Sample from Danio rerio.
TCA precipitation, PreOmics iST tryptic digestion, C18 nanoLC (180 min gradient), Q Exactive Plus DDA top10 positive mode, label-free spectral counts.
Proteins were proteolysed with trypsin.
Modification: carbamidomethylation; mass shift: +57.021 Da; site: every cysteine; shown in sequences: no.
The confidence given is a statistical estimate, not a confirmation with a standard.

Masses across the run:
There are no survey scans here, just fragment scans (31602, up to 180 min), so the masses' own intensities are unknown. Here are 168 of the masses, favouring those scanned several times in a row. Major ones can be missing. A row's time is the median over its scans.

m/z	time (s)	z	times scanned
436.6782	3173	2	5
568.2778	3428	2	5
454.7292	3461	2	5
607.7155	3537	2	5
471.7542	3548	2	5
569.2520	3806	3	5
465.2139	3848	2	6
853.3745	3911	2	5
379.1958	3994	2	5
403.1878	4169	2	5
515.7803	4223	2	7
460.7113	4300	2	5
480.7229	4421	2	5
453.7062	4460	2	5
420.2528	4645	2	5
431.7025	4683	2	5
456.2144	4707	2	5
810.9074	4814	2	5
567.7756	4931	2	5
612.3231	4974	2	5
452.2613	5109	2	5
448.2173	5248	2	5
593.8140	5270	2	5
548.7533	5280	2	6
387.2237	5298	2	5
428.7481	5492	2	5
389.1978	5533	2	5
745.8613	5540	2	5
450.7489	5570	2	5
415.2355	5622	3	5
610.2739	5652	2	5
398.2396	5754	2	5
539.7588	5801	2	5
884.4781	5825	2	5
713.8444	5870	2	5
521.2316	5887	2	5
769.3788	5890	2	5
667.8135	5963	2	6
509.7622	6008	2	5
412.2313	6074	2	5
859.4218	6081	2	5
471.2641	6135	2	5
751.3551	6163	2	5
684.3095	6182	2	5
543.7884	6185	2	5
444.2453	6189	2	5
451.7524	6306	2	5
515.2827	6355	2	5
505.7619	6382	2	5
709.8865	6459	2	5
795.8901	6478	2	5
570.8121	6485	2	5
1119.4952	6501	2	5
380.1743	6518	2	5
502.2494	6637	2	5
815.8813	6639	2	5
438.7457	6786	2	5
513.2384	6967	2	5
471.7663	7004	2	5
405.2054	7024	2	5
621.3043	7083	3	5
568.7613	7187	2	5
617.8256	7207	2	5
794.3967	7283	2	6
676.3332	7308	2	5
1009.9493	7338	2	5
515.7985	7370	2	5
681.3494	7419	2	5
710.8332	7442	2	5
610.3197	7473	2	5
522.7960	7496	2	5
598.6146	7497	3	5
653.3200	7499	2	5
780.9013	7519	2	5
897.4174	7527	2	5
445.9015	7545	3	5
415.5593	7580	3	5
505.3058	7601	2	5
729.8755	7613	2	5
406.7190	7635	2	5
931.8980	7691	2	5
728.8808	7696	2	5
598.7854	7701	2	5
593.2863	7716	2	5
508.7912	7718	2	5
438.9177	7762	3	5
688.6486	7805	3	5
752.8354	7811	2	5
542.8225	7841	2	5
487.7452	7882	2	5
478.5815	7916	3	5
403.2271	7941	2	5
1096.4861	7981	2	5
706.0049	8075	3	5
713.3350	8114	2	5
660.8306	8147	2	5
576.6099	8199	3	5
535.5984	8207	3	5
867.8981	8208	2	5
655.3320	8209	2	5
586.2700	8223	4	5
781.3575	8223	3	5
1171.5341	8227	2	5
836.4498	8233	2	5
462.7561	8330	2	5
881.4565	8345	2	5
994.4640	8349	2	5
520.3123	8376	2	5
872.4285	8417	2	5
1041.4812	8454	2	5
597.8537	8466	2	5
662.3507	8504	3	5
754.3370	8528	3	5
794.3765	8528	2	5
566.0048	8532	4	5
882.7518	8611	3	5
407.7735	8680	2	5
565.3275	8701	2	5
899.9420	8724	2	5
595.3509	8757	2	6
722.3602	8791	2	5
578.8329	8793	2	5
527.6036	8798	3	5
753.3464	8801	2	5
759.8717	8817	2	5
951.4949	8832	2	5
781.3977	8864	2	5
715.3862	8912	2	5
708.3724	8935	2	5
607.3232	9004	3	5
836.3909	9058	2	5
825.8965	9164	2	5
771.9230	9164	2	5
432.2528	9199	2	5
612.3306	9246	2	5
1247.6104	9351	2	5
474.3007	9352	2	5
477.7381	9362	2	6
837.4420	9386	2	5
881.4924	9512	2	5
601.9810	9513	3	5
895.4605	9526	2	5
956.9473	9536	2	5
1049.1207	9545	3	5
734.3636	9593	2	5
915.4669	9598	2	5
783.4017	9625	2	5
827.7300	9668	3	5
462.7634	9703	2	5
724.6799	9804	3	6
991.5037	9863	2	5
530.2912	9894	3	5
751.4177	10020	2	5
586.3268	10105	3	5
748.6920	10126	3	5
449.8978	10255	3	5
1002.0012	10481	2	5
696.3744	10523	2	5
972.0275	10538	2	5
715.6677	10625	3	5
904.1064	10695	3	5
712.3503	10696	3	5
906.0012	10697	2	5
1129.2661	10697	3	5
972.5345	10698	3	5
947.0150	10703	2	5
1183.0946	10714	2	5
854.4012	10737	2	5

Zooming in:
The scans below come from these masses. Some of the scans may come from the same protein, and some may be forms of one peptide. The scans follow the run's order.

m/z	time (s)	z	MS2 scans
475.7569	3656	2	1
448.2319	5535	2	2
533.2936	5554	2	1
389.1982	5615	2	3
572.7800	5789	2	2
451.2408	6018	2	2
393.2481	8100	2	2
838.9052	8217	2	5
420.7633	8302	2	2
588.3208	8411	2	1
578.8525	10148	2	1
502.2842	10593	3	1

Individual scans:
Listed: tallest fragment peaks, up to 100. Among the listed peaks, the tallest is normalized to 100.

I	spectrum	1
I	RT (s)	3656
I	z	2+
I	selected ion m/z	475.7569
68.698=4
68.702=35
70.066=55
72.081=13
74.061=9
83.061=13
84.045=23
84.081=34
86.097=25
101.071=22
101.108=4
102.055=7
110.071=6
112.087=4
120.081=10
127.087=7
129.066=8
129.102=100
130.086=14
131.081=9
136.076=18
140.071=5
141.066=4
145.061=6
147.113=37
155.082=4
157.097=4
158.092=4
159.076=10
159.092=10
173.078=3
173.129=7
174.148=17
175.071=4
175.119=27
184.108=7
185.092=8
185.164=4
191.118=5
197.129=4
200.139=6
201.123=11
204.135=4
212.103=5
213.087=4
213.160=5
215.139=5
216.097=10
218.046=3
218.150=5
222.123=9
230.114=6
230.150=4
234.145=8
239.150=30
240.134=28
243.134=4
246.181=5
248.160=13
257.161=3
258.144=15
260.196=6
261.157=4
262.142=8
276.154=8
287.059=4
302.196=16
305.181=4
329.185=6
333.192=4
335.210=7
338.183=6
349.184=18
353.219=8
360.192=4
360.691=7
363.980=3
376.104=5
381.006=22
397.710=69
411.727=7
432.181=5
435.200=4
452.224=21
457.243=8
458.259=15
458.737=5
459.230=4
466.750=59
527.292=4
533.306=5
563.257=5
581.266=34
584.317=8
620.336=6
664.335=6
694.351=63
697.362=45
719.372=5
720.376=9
Proposed sequence: QKLENYR
Confidence in the match: almost certain
Lower-ranked matches: -
Peak labels:
immonium E-H2O 84.045
immonium K-NH3 84.081
immonium L/I 86.097
a1 101.071
immonium K 101.108
immonium E 102.055
immonium R-NH3 112.087
immonium Y 136.076
y1-NH3 158.092
y1 175.119
b2-H2O 239.150
b2-NH3 240.134
b2 257.161
y2 338.183
b3-NH3 353.219
y6^2 411.727
y3-NH3 435.200
y3 452.224
precursor-H2O^2 466.750
y4-H2O 563.257
y4 581.266
y5 694.351

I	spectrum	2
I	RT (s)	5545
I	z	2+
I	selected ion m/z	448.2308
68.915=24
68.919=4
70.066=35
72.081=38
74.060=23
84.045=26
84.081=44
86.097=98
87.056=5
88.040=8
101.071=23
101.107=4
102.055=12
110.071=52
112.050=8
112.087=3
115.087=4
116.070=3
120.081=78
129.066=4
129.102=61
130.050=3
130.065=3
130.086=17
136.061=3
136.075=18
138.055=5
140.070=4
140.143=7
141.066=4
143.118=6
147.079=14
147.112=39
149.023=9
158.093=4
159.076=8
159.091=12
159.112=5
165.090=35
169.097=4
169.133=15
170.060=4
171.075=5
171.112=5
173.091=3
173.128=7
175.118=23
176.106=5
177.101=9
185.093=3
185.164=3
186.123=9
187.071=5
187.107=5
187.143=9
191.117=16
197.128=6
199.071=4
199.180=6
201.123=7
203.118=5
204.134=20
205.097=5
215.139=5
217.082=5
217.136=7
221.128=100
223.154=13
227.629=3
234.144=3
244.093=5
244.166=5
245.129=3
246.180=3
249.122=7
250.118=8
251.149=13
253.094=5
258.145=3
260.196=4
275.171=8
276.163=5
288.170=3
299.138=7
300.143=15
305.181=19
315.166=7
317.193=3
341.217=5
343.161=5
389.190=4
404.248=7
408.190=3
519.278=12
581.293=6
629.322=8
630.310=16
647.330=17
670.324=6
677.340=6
Proposed sequence: TFQDVTGK
Confidence in the match: almost certain
Lower-ranked matches: -
Peak labels:
immonium V 72.081
a1 74.060
immonium Q-NH3 84.045
immonium K-NH3 84.081
immonium D 88.040
immonium Q 101.071
immonium K 101.107
immonium F 120.081
y1-H2O 129.102
y1-NH3 130.086
y1 147.112
y2-H2O 186.123
y2-NH3 187.107
y2 204.134
a2 221.128
b2 249.122
VTG internal 258.145
y3 305.181
y6-H2O^2 315.166
QDV internal 343.161
y7-NH3^2 389.190
y4 404.248
y5 519.278
y6-H2O 629.322
y6-NH3 630.310
y6 647.330

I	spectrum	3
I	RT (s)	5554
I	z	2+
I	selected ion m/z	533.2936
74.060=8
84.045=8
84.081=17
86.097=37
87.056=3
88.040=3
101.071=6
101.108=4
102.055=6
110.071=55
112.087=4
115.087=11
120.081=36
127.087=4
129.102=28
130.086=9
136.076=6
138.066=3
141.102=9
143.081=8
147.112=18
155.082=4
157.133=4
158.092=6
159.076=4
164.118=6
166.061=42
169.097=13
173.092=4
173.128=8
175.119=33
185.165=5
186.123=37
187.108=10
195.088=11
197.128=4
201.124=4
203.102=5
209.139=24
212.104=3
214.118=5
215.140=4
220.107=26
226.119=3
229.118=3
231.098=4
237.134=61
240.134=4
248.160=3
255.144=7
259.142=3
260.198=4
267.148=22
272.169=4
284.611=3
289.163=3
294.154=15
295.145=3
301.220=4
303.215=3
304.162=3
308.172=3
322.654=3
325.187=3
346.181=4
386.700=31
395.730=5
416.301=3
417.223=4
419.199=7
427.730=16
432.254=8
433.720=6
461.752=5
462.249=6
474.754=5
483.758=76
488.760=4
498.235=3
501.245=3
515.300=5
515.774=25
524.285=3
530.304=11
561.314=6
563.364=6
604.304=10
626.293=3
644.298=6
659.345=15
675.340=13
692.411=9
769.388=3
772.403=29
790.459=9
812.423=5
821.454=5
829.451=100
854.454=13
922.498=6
Proposed sequence: VHGLELQNR
Confidence in the match: almost certain
Lower-ranked matches: -
Peak labels:
immonium E-H2O 84.045
immonium L/I 86.097
immonium N 87.056
immonium Q 101.071
immonium E 102.055
immonium H 110.071
immonium R-NH3 112.087
y1-NH3 158.092
y1 175.119
a2 209.139
b2 237.134
y2 289.163
b3 294.154
HGL internal 308.172
b6^2 325.187
y3 417.223
y8-H2O^2 474.754
y8^2 483.758
precursor-H2O^2 524.285
y4 530.304
y5 659.345
y7-NH3 812.423
y7 829.451
Another precursor seems to contribute: AATEEFIKR (2+, m/z 532.79): b2 143.081, y2 303.215, y4 563.364, y5 692.411, y6 821.454, y7 922.498

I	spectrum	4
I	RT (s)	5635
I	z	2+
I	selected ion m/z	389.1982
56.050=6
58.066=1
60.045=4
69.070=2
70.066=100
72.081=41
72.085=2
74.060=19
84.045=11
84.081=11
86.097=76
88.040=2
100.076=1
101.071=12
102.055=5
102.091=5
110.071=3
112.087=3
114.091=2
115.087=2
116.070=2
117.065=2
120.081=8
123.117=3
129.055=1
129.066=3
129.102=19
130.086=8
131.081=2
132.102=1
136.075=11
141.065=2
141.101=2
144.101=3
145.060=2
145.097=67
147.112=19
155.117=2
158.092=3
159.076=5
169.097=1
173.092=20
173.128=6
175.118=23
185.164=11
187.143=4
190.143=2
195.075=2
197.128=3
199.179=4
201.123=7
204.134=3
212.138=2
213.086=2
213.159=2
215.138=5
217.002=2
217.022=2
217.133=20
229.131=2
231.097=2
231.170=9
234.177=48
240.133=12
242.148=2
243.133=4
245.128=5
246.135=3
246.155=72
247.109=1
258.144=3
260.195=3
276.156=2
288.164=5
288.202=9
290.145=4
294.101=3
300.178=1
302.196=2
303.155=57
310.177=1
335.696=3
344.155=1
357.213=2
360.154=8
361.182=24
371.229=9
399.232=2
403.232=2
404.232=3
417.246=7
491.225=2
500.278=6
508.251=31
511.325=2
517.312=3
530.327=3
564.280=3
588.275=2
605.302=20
Proposed sequence: TAPFDAR
Confidence in the match: almost certain
Lower-ranked matches: -
Peak labels:
immonium P 70.066
a1 74.060
immonium D 88.040
immonium R-NH3 112.087
immonium F 120.081
AP-CO internal 141.101
a2 145.097
y1-NH3 158.092
AP internal 169.097
b2 173.092
y1 175.118
PF-CO internal 217.133
y2-NH3 229.131
a3 242.148
PF internal 245.128
y2 246.155
y5^2 303.155
y3-NH3 344.155
PFD internal 360.154
y3 361.182
y4-NH3 491.225
y4 508.251
y5-NH3 588.275
y5 605.302

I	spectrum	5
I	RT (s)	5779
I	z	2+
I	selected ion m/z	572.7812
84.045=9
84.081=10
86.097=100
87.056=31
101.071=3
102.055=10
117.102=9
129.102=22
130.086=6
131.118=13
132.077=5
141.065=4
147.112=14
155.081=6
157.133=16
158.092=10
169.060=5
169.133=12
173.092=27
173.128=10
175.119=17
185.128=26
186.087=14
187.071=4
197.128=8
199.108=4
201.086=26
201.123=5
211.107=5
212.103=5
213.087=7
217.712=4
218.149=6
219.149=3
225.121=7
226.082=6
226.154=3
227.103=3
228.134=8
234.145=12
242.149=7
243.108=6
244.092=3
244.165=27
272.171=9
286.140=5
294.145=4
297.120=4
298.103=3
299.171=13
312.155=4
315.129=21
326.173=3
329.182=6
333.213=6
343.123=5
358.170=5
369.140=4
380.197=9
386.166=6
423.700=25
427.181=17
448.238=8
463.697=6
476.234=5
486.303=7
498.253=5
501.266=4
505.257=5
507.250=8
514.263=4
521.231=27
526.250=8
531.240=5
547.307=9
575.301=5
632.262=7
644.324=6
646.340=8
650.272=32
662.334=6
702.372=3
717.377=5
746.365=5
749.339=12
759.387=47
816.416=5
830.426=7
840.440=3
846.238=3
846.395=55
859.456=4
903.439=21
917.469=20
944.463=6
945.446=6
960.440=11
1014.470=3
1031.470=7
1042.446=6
Proposed sequence: AENAPDVDVSK
Confidence in the match: highly likely
Lower-ranked matches: -
Peak labels:
immonium E-H2O 84.045
immonium K-NH3 84.081
immonium N 87.056
immonium E 102.055
y1-H2O 129.102
y1-NH3 130.086
y1 147.112
a2 173.092
b2 201.086
y2 234.145
b3-H2O 297.120
b3-NH3 298.103
PDV internal 312.155
b3 315.129
y3 333.213
a4 358.170
b4-NH3 369.140
y7^2 380.197
b4 386.166
PDVD internal 427.181
y4 448.238
PDVDV internal 526.250
y5 547.307
y6-H2O 644.324
y6 662.334
y7 759.387
y8 830.426
y9 944.463

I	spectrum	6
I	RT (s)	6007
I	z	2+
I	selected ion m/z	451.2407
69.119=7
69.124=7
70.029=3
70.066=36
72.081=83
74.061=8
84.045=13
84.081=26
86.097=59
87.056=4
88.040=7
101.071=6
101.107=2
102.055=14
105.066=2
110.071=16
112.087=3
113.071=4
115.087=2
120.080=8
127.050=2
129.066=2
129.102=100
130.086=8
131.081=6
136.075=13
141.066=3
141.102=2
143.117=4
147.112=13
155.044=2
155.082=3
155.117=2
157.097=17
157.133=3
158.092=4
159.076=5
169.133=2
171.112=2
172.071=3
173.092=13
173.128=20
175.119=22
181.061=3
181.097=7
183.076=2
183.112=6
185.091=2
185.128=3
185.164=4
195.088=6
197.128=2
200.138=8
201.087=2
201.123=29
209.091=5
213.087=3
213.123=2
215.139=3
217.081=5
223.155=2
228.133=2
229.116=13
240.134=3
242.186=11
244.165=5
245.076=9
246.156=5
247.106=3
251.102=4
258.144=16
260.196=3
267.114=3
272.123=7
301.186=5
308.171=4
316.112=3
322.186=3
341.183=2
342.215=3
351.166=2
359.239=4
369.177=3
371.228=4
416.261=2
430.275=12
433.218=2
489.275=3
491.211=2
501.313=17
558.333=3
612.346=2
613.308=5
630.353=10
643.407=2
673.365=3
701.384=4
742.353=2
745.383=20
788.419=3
Proposed sequence: GVDEAALAR
Confidence in the match: almost certain
Lower-ranked matches: -
Peak labels:
immonium V 72.081
immonium E-H2O 84.045
immonium L/I 86.097
immonium D 88.040
immonium E 102.055
immonium R-NH3 112.087
a2 129.102
b2 157.097
AL-CO internal 157.133
y1-NH3 158.092
EA-CO internal 173.092
y1 175.119
EA-H2O internal 183.076
AL internal 185.128
EA internal 201.087
DE-CO internal 217.081
DE internal 245.076
y2 246.156
b3 272.123
DEA internal 316.112
y3-NH3 342.215
y3 359.239
y4 430.275
y5 501.313
y6-H2O 612.346
y6 630.353
y7 745.383

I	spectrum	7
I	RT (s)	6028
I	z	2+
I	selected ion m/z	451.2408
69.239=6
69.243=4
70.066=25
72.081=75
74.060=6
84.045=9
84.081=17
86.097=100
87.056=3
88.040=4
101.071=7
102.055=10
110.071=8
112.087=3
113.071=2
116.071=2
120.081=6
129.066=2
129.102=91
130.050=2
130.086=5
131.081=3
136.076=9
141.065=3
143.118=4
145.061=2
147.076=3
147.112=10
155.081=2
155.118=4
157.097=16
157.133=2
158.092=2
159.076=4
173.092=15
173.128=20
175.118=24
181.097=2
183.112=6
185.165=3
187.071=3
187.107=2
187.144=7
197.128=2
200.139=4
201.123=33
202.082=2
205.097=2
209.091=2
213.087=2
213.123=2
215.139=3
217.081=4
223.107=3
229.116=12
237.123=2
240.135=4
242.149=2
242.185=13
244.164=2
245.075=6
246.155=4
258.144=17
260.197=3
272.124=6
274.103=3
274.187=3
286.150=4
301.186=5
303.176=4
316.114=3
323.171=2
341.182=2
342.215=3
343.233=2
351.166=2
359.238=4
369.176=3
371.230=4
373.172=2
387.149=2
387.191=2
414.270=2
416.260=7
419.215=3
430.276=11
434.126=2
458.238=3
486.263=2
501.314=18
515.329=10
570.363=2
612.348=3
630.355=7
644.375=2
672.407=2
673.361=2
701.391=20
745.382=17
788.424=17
The same precursor as scan 6 and at about the same time. Shared peaks include that scan's b3, y1, y2, y3, y4, y5, y6 and y7.
Proposed sequence: GVDEAALAR
Confidence in the match: almost certain
Lower-ranked matches: -
Peak labels:
immonium V 72.081
immonium E-H2O 84.045
immonium L/I 86.097
immonium D 88.040
immonium E 102.055
immonium R-NH3 112.087
a2 129.102
b2 157.097
y1-NH3 158.092
y1 175.118
DE-CO internal 217.081
DE internal 245.075
y2 246.155
b3 272.124
DEA internal 316.114
y3-NH3 342.215
y3 359.238
DEAA internal 387.149
y4 430.276
y5 501.314
y6-H2O 612.348
y6 630.355
y7 745.382

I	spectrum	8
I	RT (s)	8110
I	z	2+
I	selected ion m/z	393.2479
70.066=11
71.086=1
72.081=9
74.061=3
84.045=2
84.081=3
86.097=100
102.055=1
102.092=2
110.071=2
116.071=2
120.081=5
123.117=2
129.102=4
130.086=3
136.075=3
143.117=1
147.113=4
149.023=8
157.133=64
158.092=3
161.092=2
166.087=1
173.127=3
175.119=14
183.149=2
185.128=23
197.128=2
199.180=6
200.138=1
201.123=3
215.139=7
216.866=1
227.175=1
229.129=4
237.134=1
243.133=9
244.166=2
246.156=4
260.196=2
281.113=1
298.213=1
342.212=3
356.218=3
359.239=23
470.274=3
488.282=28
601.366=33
Proposed sequence: ALLELAR
Confidence in the match: more likely than not
Lower-ranked matches: -
Peak labels:
immonium E-H2O 84.045
immonium L/I 86.097
immonium E 102.055
a2 157.133
y1-NH3 158.092
y1 175.119
b2 185.128
LL-CO internal 199.180
LE-CO internal 215.139
LL internal 227.175
y2-NH3 229.129
LE internal 243.133
y2 246.156
b3 298.213
y3-NH3 342.212
LLE internal 356.218
y3 359.239
y4-H2O 470.274
y4 488.282
y5 601.366

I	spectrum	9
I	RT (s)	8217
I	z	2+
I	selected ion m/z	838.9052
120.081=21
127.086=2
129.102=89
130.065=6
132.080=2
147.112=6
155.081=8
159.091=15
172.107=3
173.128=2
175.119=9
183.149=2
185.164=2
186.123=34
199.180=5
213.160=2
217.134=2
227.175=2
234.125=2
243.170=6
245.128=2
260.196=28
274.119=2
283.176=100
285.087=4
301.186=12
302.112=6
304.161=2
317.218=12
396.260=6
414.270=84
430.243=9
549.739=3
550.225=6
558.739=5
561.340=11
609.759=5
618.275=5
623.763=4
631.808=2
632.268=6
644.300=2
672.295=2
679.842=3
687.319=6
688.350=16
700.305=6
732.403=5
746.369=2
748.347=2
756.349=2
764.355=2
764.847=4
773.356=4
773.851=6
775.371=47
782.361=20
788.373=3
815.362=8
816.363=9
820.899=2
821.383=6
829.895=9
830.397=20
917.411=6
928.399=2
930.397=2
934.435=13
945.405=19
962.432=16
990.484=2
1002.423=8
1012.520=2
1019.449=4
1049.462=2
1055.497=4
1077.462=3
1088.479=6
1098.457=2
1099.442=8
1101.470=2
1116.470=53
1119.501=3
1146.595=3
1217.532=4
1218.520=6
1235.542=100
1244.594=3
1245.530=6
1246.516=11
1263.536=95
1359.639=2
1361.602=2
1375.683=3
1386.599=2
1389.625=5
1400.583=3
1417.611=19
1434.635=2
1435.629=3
Proposed sequence: WDTQREEGNFPGKI
Confidence in the match: almost certain
Lower-ranked matches: -
Peak labels:
immonium F 120.081
PG-CO internal 127.086
PG internal 155.081
immonium W 159.091
GK internal 186.123
FP-CO internal 217.134
y2-NH3 243.170
FP internal 245.128
y2 260.196
a2 274.119
PGK internal 283.176
b2 302.112
y3 317.218
y4-H2O 396.260
y4 414.270
FPGK internal 430.243
b9-NH3^2 550.225
b9^2 558.739
y5 561.340
b10-NH3^2 623.763
b10^2 632.268
y12-NH3^2 679.842
b5 687.319
y12^2 688.350
b12-H2O^2 700.305
y7 732.403
b13-H2O^2 764.355
b13-NH3^2 764.847
b13^2 773.356
b13^2 iso1 773.851
b6 816.363
precursor-H2O^2 829.895
precursor-NH3^2 830.397
a7 917.411
b7 945.405
y9 990.484
b8 1002.423
a9 1088.479
b9-H2O 1098.457
b9-NH3 1099.442
b9 1116.470
y10 1146.595
a10 1235.542
b10-H2O 1245.530
b10-NH3 1246.516
b10 1263.536
y12 1375.683
a12 1389.625
b12-NH3 1400.583
b12 1417.611

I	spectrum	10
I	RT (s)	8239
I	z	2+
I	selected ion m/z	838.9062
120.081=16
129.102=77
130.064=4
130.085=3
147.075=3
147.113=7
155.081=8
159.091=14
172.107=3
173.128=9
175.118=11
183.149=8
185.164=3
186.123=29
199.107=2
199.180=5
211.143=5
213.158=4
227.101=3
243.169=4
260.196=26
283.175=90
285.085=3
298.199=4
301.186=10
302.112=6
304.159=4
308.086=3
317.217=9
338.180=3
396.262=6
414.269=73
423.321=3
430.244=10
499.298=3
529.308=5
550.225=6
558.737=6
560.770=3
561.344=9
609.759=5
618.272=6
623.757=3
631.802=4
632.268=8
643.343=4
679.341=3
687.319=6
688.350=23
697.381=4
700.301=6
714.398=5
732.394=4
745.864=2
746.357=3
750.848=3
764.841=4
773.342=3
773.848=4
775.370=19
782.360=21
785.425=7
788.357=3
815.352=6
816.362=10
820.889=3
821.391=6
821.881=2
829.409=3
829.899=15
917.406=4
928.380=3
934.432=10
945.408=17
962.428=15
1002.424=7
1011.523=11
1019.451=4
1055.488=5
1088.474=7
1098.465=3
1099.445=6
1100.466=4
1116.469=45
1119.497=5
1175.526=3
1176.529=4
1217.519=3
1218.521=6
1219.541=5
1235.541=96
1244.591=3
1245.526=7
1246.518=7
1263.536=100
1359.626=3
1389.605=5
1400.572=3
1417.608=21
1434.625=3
Same precursor as scan 9 and at about the same time. Shared peaks include scan 9's b10, b10^2, b12, y2, y3, y4, y5 and y12^2.
Proposed sequence: WDTQREEGNFPGKI
Confidence in the match: almost certain
Lower-ranked matches: -
Peak labels:
immonium F 120.081
PG internal 155.081
immonium W 159.091
GK internal 186.123
y2-NH3 243.169
y2 260.196
PGK internal 283.175
b2 302.112
y3 317.217
y4-H2O 396.262
y4 414.269
FPGK internal 430.244
b9-NH3^2 550.225
b9^2 558.737
y5 561.344
b10-NH3^2 623.757
b10^2 632.268
y12-H2O^2 679.341
b5 687.319
y12^2 688.350
b12-H2O^2 700.301
y13^2 745.864
b13-NH3^2 764.841
b6 816.362
precursor-H2O^2 829.899
a7 917.406
b7-NH3 928.380
b7 945.408
b8 1002.424
a9 1088.474
b9-H2O 1098.465
b9-NH3 1099.445
b9 1116.469
a10 1235.541
b10-H2O 1245.526
b10-NH3 1246.518
b10 1263.536
a12 1389.605
b12-NH3 1400.572
b12 1417.608

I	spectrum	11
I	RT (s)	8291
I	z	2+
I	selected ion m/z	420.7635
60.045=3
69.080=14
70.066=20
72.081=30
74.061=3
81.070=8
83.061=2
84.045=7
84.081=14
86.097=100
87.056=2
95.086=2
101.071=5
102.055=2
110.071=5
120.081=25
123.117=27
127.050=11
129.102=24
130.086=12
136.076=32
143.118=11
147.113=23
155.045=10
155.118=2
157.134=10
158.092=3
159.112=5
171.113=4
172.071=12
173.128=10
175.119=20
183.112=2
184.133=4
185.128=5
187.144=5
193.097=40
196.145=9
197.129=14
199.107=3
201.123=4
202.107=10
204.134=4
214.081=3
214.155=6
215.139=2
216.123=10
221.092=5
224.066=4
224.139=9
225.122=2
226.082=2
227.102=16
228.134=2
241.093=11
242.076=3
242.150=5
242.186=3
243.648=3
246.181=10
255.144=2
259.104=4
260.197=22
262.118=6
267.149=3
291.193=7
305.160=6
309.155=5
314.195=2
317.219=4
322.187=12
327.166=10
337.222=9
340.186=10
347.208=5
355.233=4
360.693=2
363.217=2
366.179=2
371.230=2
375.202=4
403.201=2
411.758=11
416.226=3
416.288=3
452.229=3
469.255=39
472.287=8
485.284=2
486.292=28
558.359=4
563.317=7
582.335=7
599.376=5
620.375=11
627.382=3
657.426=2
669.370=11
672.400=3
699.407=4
Proposed sequence: QLLPEIK
Confidence in the match: about even
Lower-ranked matches: QLLPELK (about even)
Leucine and isoleucine cannot be told apart here.
Peak labels, taking the likeliest candidate:
immonium P 70.066
immonium E-H2O 84.045
immonium K-NH3 84.081
immonium L/I 86.097
a1 101.071
immonium E 102.055
y1-H2O 129.102
y1-NH3 130.086
y1 147.113
a2 214.155
b2-H2O 224.139
b2-NH3 225.122
b2 242.150
y2-H2O 242.186
y4^2 243.648
y2 260.197
b3-H2O 337.222
LPE internal 340.186
b3 355.233
y3-H2O 371.230
precursor-H2O^2 411.758
y4 486.292
b5-H2O 563.317
y5 599.376

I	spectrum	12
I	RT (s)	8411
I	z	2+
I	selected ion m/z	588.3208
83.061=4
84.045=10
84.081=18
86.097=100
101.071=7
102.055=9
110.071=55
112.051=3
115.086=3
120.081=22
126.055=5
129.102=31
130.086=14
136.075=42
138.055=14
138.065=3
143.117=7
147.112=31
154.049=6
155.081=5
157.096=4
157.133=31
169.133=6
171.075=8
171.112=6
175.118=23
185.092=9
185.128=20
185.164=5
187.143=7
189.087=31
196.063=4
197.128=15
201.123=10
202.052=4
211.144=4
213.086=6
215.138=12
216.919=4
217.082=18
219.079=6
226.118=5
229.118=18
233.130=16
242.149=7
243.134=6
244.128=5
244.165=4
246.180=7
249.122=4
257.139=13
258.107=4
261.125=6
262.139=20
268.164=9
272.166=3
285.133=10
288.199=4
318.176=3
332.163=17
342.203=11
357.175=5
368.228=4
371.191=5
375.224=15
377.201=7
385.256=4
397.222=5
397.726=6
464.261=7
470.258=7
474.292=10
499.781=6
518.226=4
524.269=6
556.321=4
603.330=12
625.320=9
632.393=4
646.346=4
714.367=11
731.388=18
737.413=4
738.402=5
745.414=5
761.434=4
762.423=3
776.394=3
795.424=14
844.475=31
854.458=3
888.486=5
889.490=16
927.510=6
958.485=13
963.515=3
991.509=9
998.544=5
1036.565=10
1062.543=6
Proposed sequence: LAM[+15.9949]LQEVIDK
Confidence in the match: almost certain
Lower-ranked matches: -
Peak labels:
immonium E-H2O 84.045
immonium K-NH3 84.081
immonium L/I 86.097
immonium Q 101.071
immonium E 102.055
y1-H2O 129.102
y1-NH3 130.086
y1 147.112
a2 157.133
b2 185.128
y2-H2O 244.128
y2 262.139
b3-CH4SO 268.164
b3 332.163
EVI internal 342.203
QEV internal 357.175
LQE internal 371.191
y3 375.224
LQEV internal 470.258
y4 474.292
M[+15.9949]LQE internal 518.226
precursor-CH4SO^2 556.321
y5 603.330
y6-NH3 714.367
y6 731.388
b7-CH4SO 737.413
y7 844.475
y8-CH4SO 927.510
y8 991.509
y9-CH4SO 998.544
y9 1062.543

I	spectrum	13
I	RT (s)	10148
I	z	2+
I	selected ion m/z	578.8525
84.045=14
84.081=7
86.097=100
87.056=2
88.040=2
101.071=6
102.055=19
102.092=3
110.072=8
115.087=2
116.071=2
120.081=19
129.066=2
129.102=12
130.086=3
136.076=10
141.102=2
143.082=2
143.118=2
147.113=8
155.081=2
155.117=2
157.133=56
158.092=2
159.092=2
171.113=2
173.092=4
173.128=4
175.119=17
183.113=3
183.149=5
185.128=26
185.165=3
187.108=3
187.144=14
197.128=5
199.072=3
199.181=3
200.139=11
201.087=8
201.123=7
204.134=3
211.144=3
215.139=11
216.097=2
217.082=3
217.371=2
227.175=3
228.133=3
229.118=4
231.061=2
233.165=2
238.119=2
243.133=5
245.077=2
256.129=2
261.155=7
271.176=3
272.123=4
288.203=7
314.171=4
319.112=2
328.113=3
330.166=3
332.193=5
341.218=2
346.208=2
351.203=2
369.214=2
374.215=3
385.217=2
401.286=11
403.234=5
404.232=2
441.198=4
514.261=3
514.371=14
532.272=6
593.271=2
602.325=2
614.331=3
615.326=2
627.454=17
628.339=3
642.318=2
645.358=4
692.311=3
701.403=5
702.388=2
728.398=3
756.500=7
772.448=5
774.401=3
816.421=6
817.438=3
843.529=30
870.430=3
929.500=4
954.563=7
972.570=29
Proposed sequence: ALESELLLLR
Confidence in the match: almost certain
Lower-ranked matches: -
Peak labels:
immonium E-H2O 84.045
immonium L/I 86.097
immonium E 102.055
a2 157.133
y1-NH3 158.092
y1 175.119
b2 185.128
ES-H2O internal 199.072
LL-CO internal 199.181
LE-CO internal 215.139
ES internal 217.082
LL internal 227.175
LE internal 243.133
y2-NH3 271.176
y2 288.203
b3 314.171
LES internal 330.166
y3 401.286
y4 514.371
y5 627.454
y6 756.500
y7 843.529
y8-H2O 954.563
y8 972.570
Another precursor seems to contribute: LPGTIYTAAAEIEAAGGK (3+, m/z 578.31): y1 147.113, y2 204.134, b2 211.144, y3 261.155, y4 332.193, b4 369.214, y6 532.272, b6 645.358, y8 774.401

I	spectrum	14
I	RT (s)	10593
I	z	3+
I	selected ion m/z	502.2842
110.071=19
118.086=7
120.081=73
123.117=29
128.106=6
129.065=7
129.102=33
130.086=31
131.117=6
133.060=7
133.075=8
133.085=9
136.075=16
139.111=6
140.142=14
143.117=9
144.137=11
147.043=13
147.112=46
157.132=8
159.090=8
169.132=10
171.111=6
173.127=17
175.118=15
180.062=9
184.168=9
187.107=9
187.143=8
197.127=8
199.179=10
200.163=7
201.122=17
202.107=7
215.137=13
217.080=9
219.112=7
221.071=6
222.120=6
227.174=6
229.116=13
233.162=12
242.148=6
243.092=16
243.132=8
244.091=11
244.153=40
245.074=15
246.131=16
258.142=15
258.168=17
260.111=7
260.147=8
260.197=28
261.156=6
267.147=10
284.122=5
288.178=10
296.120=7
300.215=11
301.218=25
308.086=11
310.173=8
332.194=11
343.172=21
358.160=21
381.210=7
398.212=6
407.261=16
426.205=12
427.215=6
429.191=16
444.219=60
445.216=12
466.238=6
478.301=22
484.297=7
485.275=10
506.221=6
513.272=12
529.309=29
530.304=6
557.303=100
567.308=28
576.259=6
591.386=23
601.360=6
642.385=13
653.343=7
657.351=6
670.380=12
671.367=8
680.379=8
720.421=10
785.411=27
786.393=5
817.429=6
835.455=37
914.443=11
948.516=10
Proposed sequence: RADTLLDELAFLK
Confidence in the match: almost certain
Lower-ranked matches: -
Peak labels:
immonium F 120.081
y1-H2O 129.102
y1-NH3 130.086
y1 147.112
y2 260.197
LAF internal 332.194
b3 343.172
LDE internal 358.160
y3 407.261
b4-H2O 426.205
b4 444.219
y4 478.301
a5 529.309
b5 557.303
y5 591.386
b6 670.380
y6 720.421
b7 785.411
y7 835.455

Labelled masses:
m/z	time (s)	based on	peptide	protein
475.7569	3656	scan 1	QKLENYR	cox6b1
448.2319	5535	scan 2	TFQDVTGK	cndp1
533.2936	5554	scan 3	VHGLELQNR	neflb
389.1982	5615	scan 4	TAPFDAR	cox6b1
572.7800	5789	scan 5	AENAPDVDVSK	gars1
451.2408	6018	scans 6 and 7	GVDEAALAR	neflb
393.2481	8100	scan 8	ALLELAR (uncertain)	nasp, if the peptide is right
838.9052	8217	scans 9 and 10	WDTQREEGNFPGKI	cox6b1
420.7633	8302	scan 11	QLLPEIK (only a guess)	nasp, if the peptide is right
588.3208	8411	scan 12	LAM[+15.9949]LQEVIDK	nasp
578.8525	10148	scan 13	ALESELLLLR	neflb
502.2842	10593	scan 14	RADTLLDELAFLK	neflb

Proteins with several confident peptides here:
- Scans 1, 4, 9 and 10: 3 peptides of Cytochrome c oxidase subunit (cox6b1, Q6DH63). These scans cover residues 7-20 and 73-86 of its 86 residues.
- Scans 3, 6, 7, 13 and 14: 4 peptides of Neurofilament light polypeptide (neflb, Q29RE8). These scans cover residues 101-119, 191-199 and 205-217 of its 579 residues.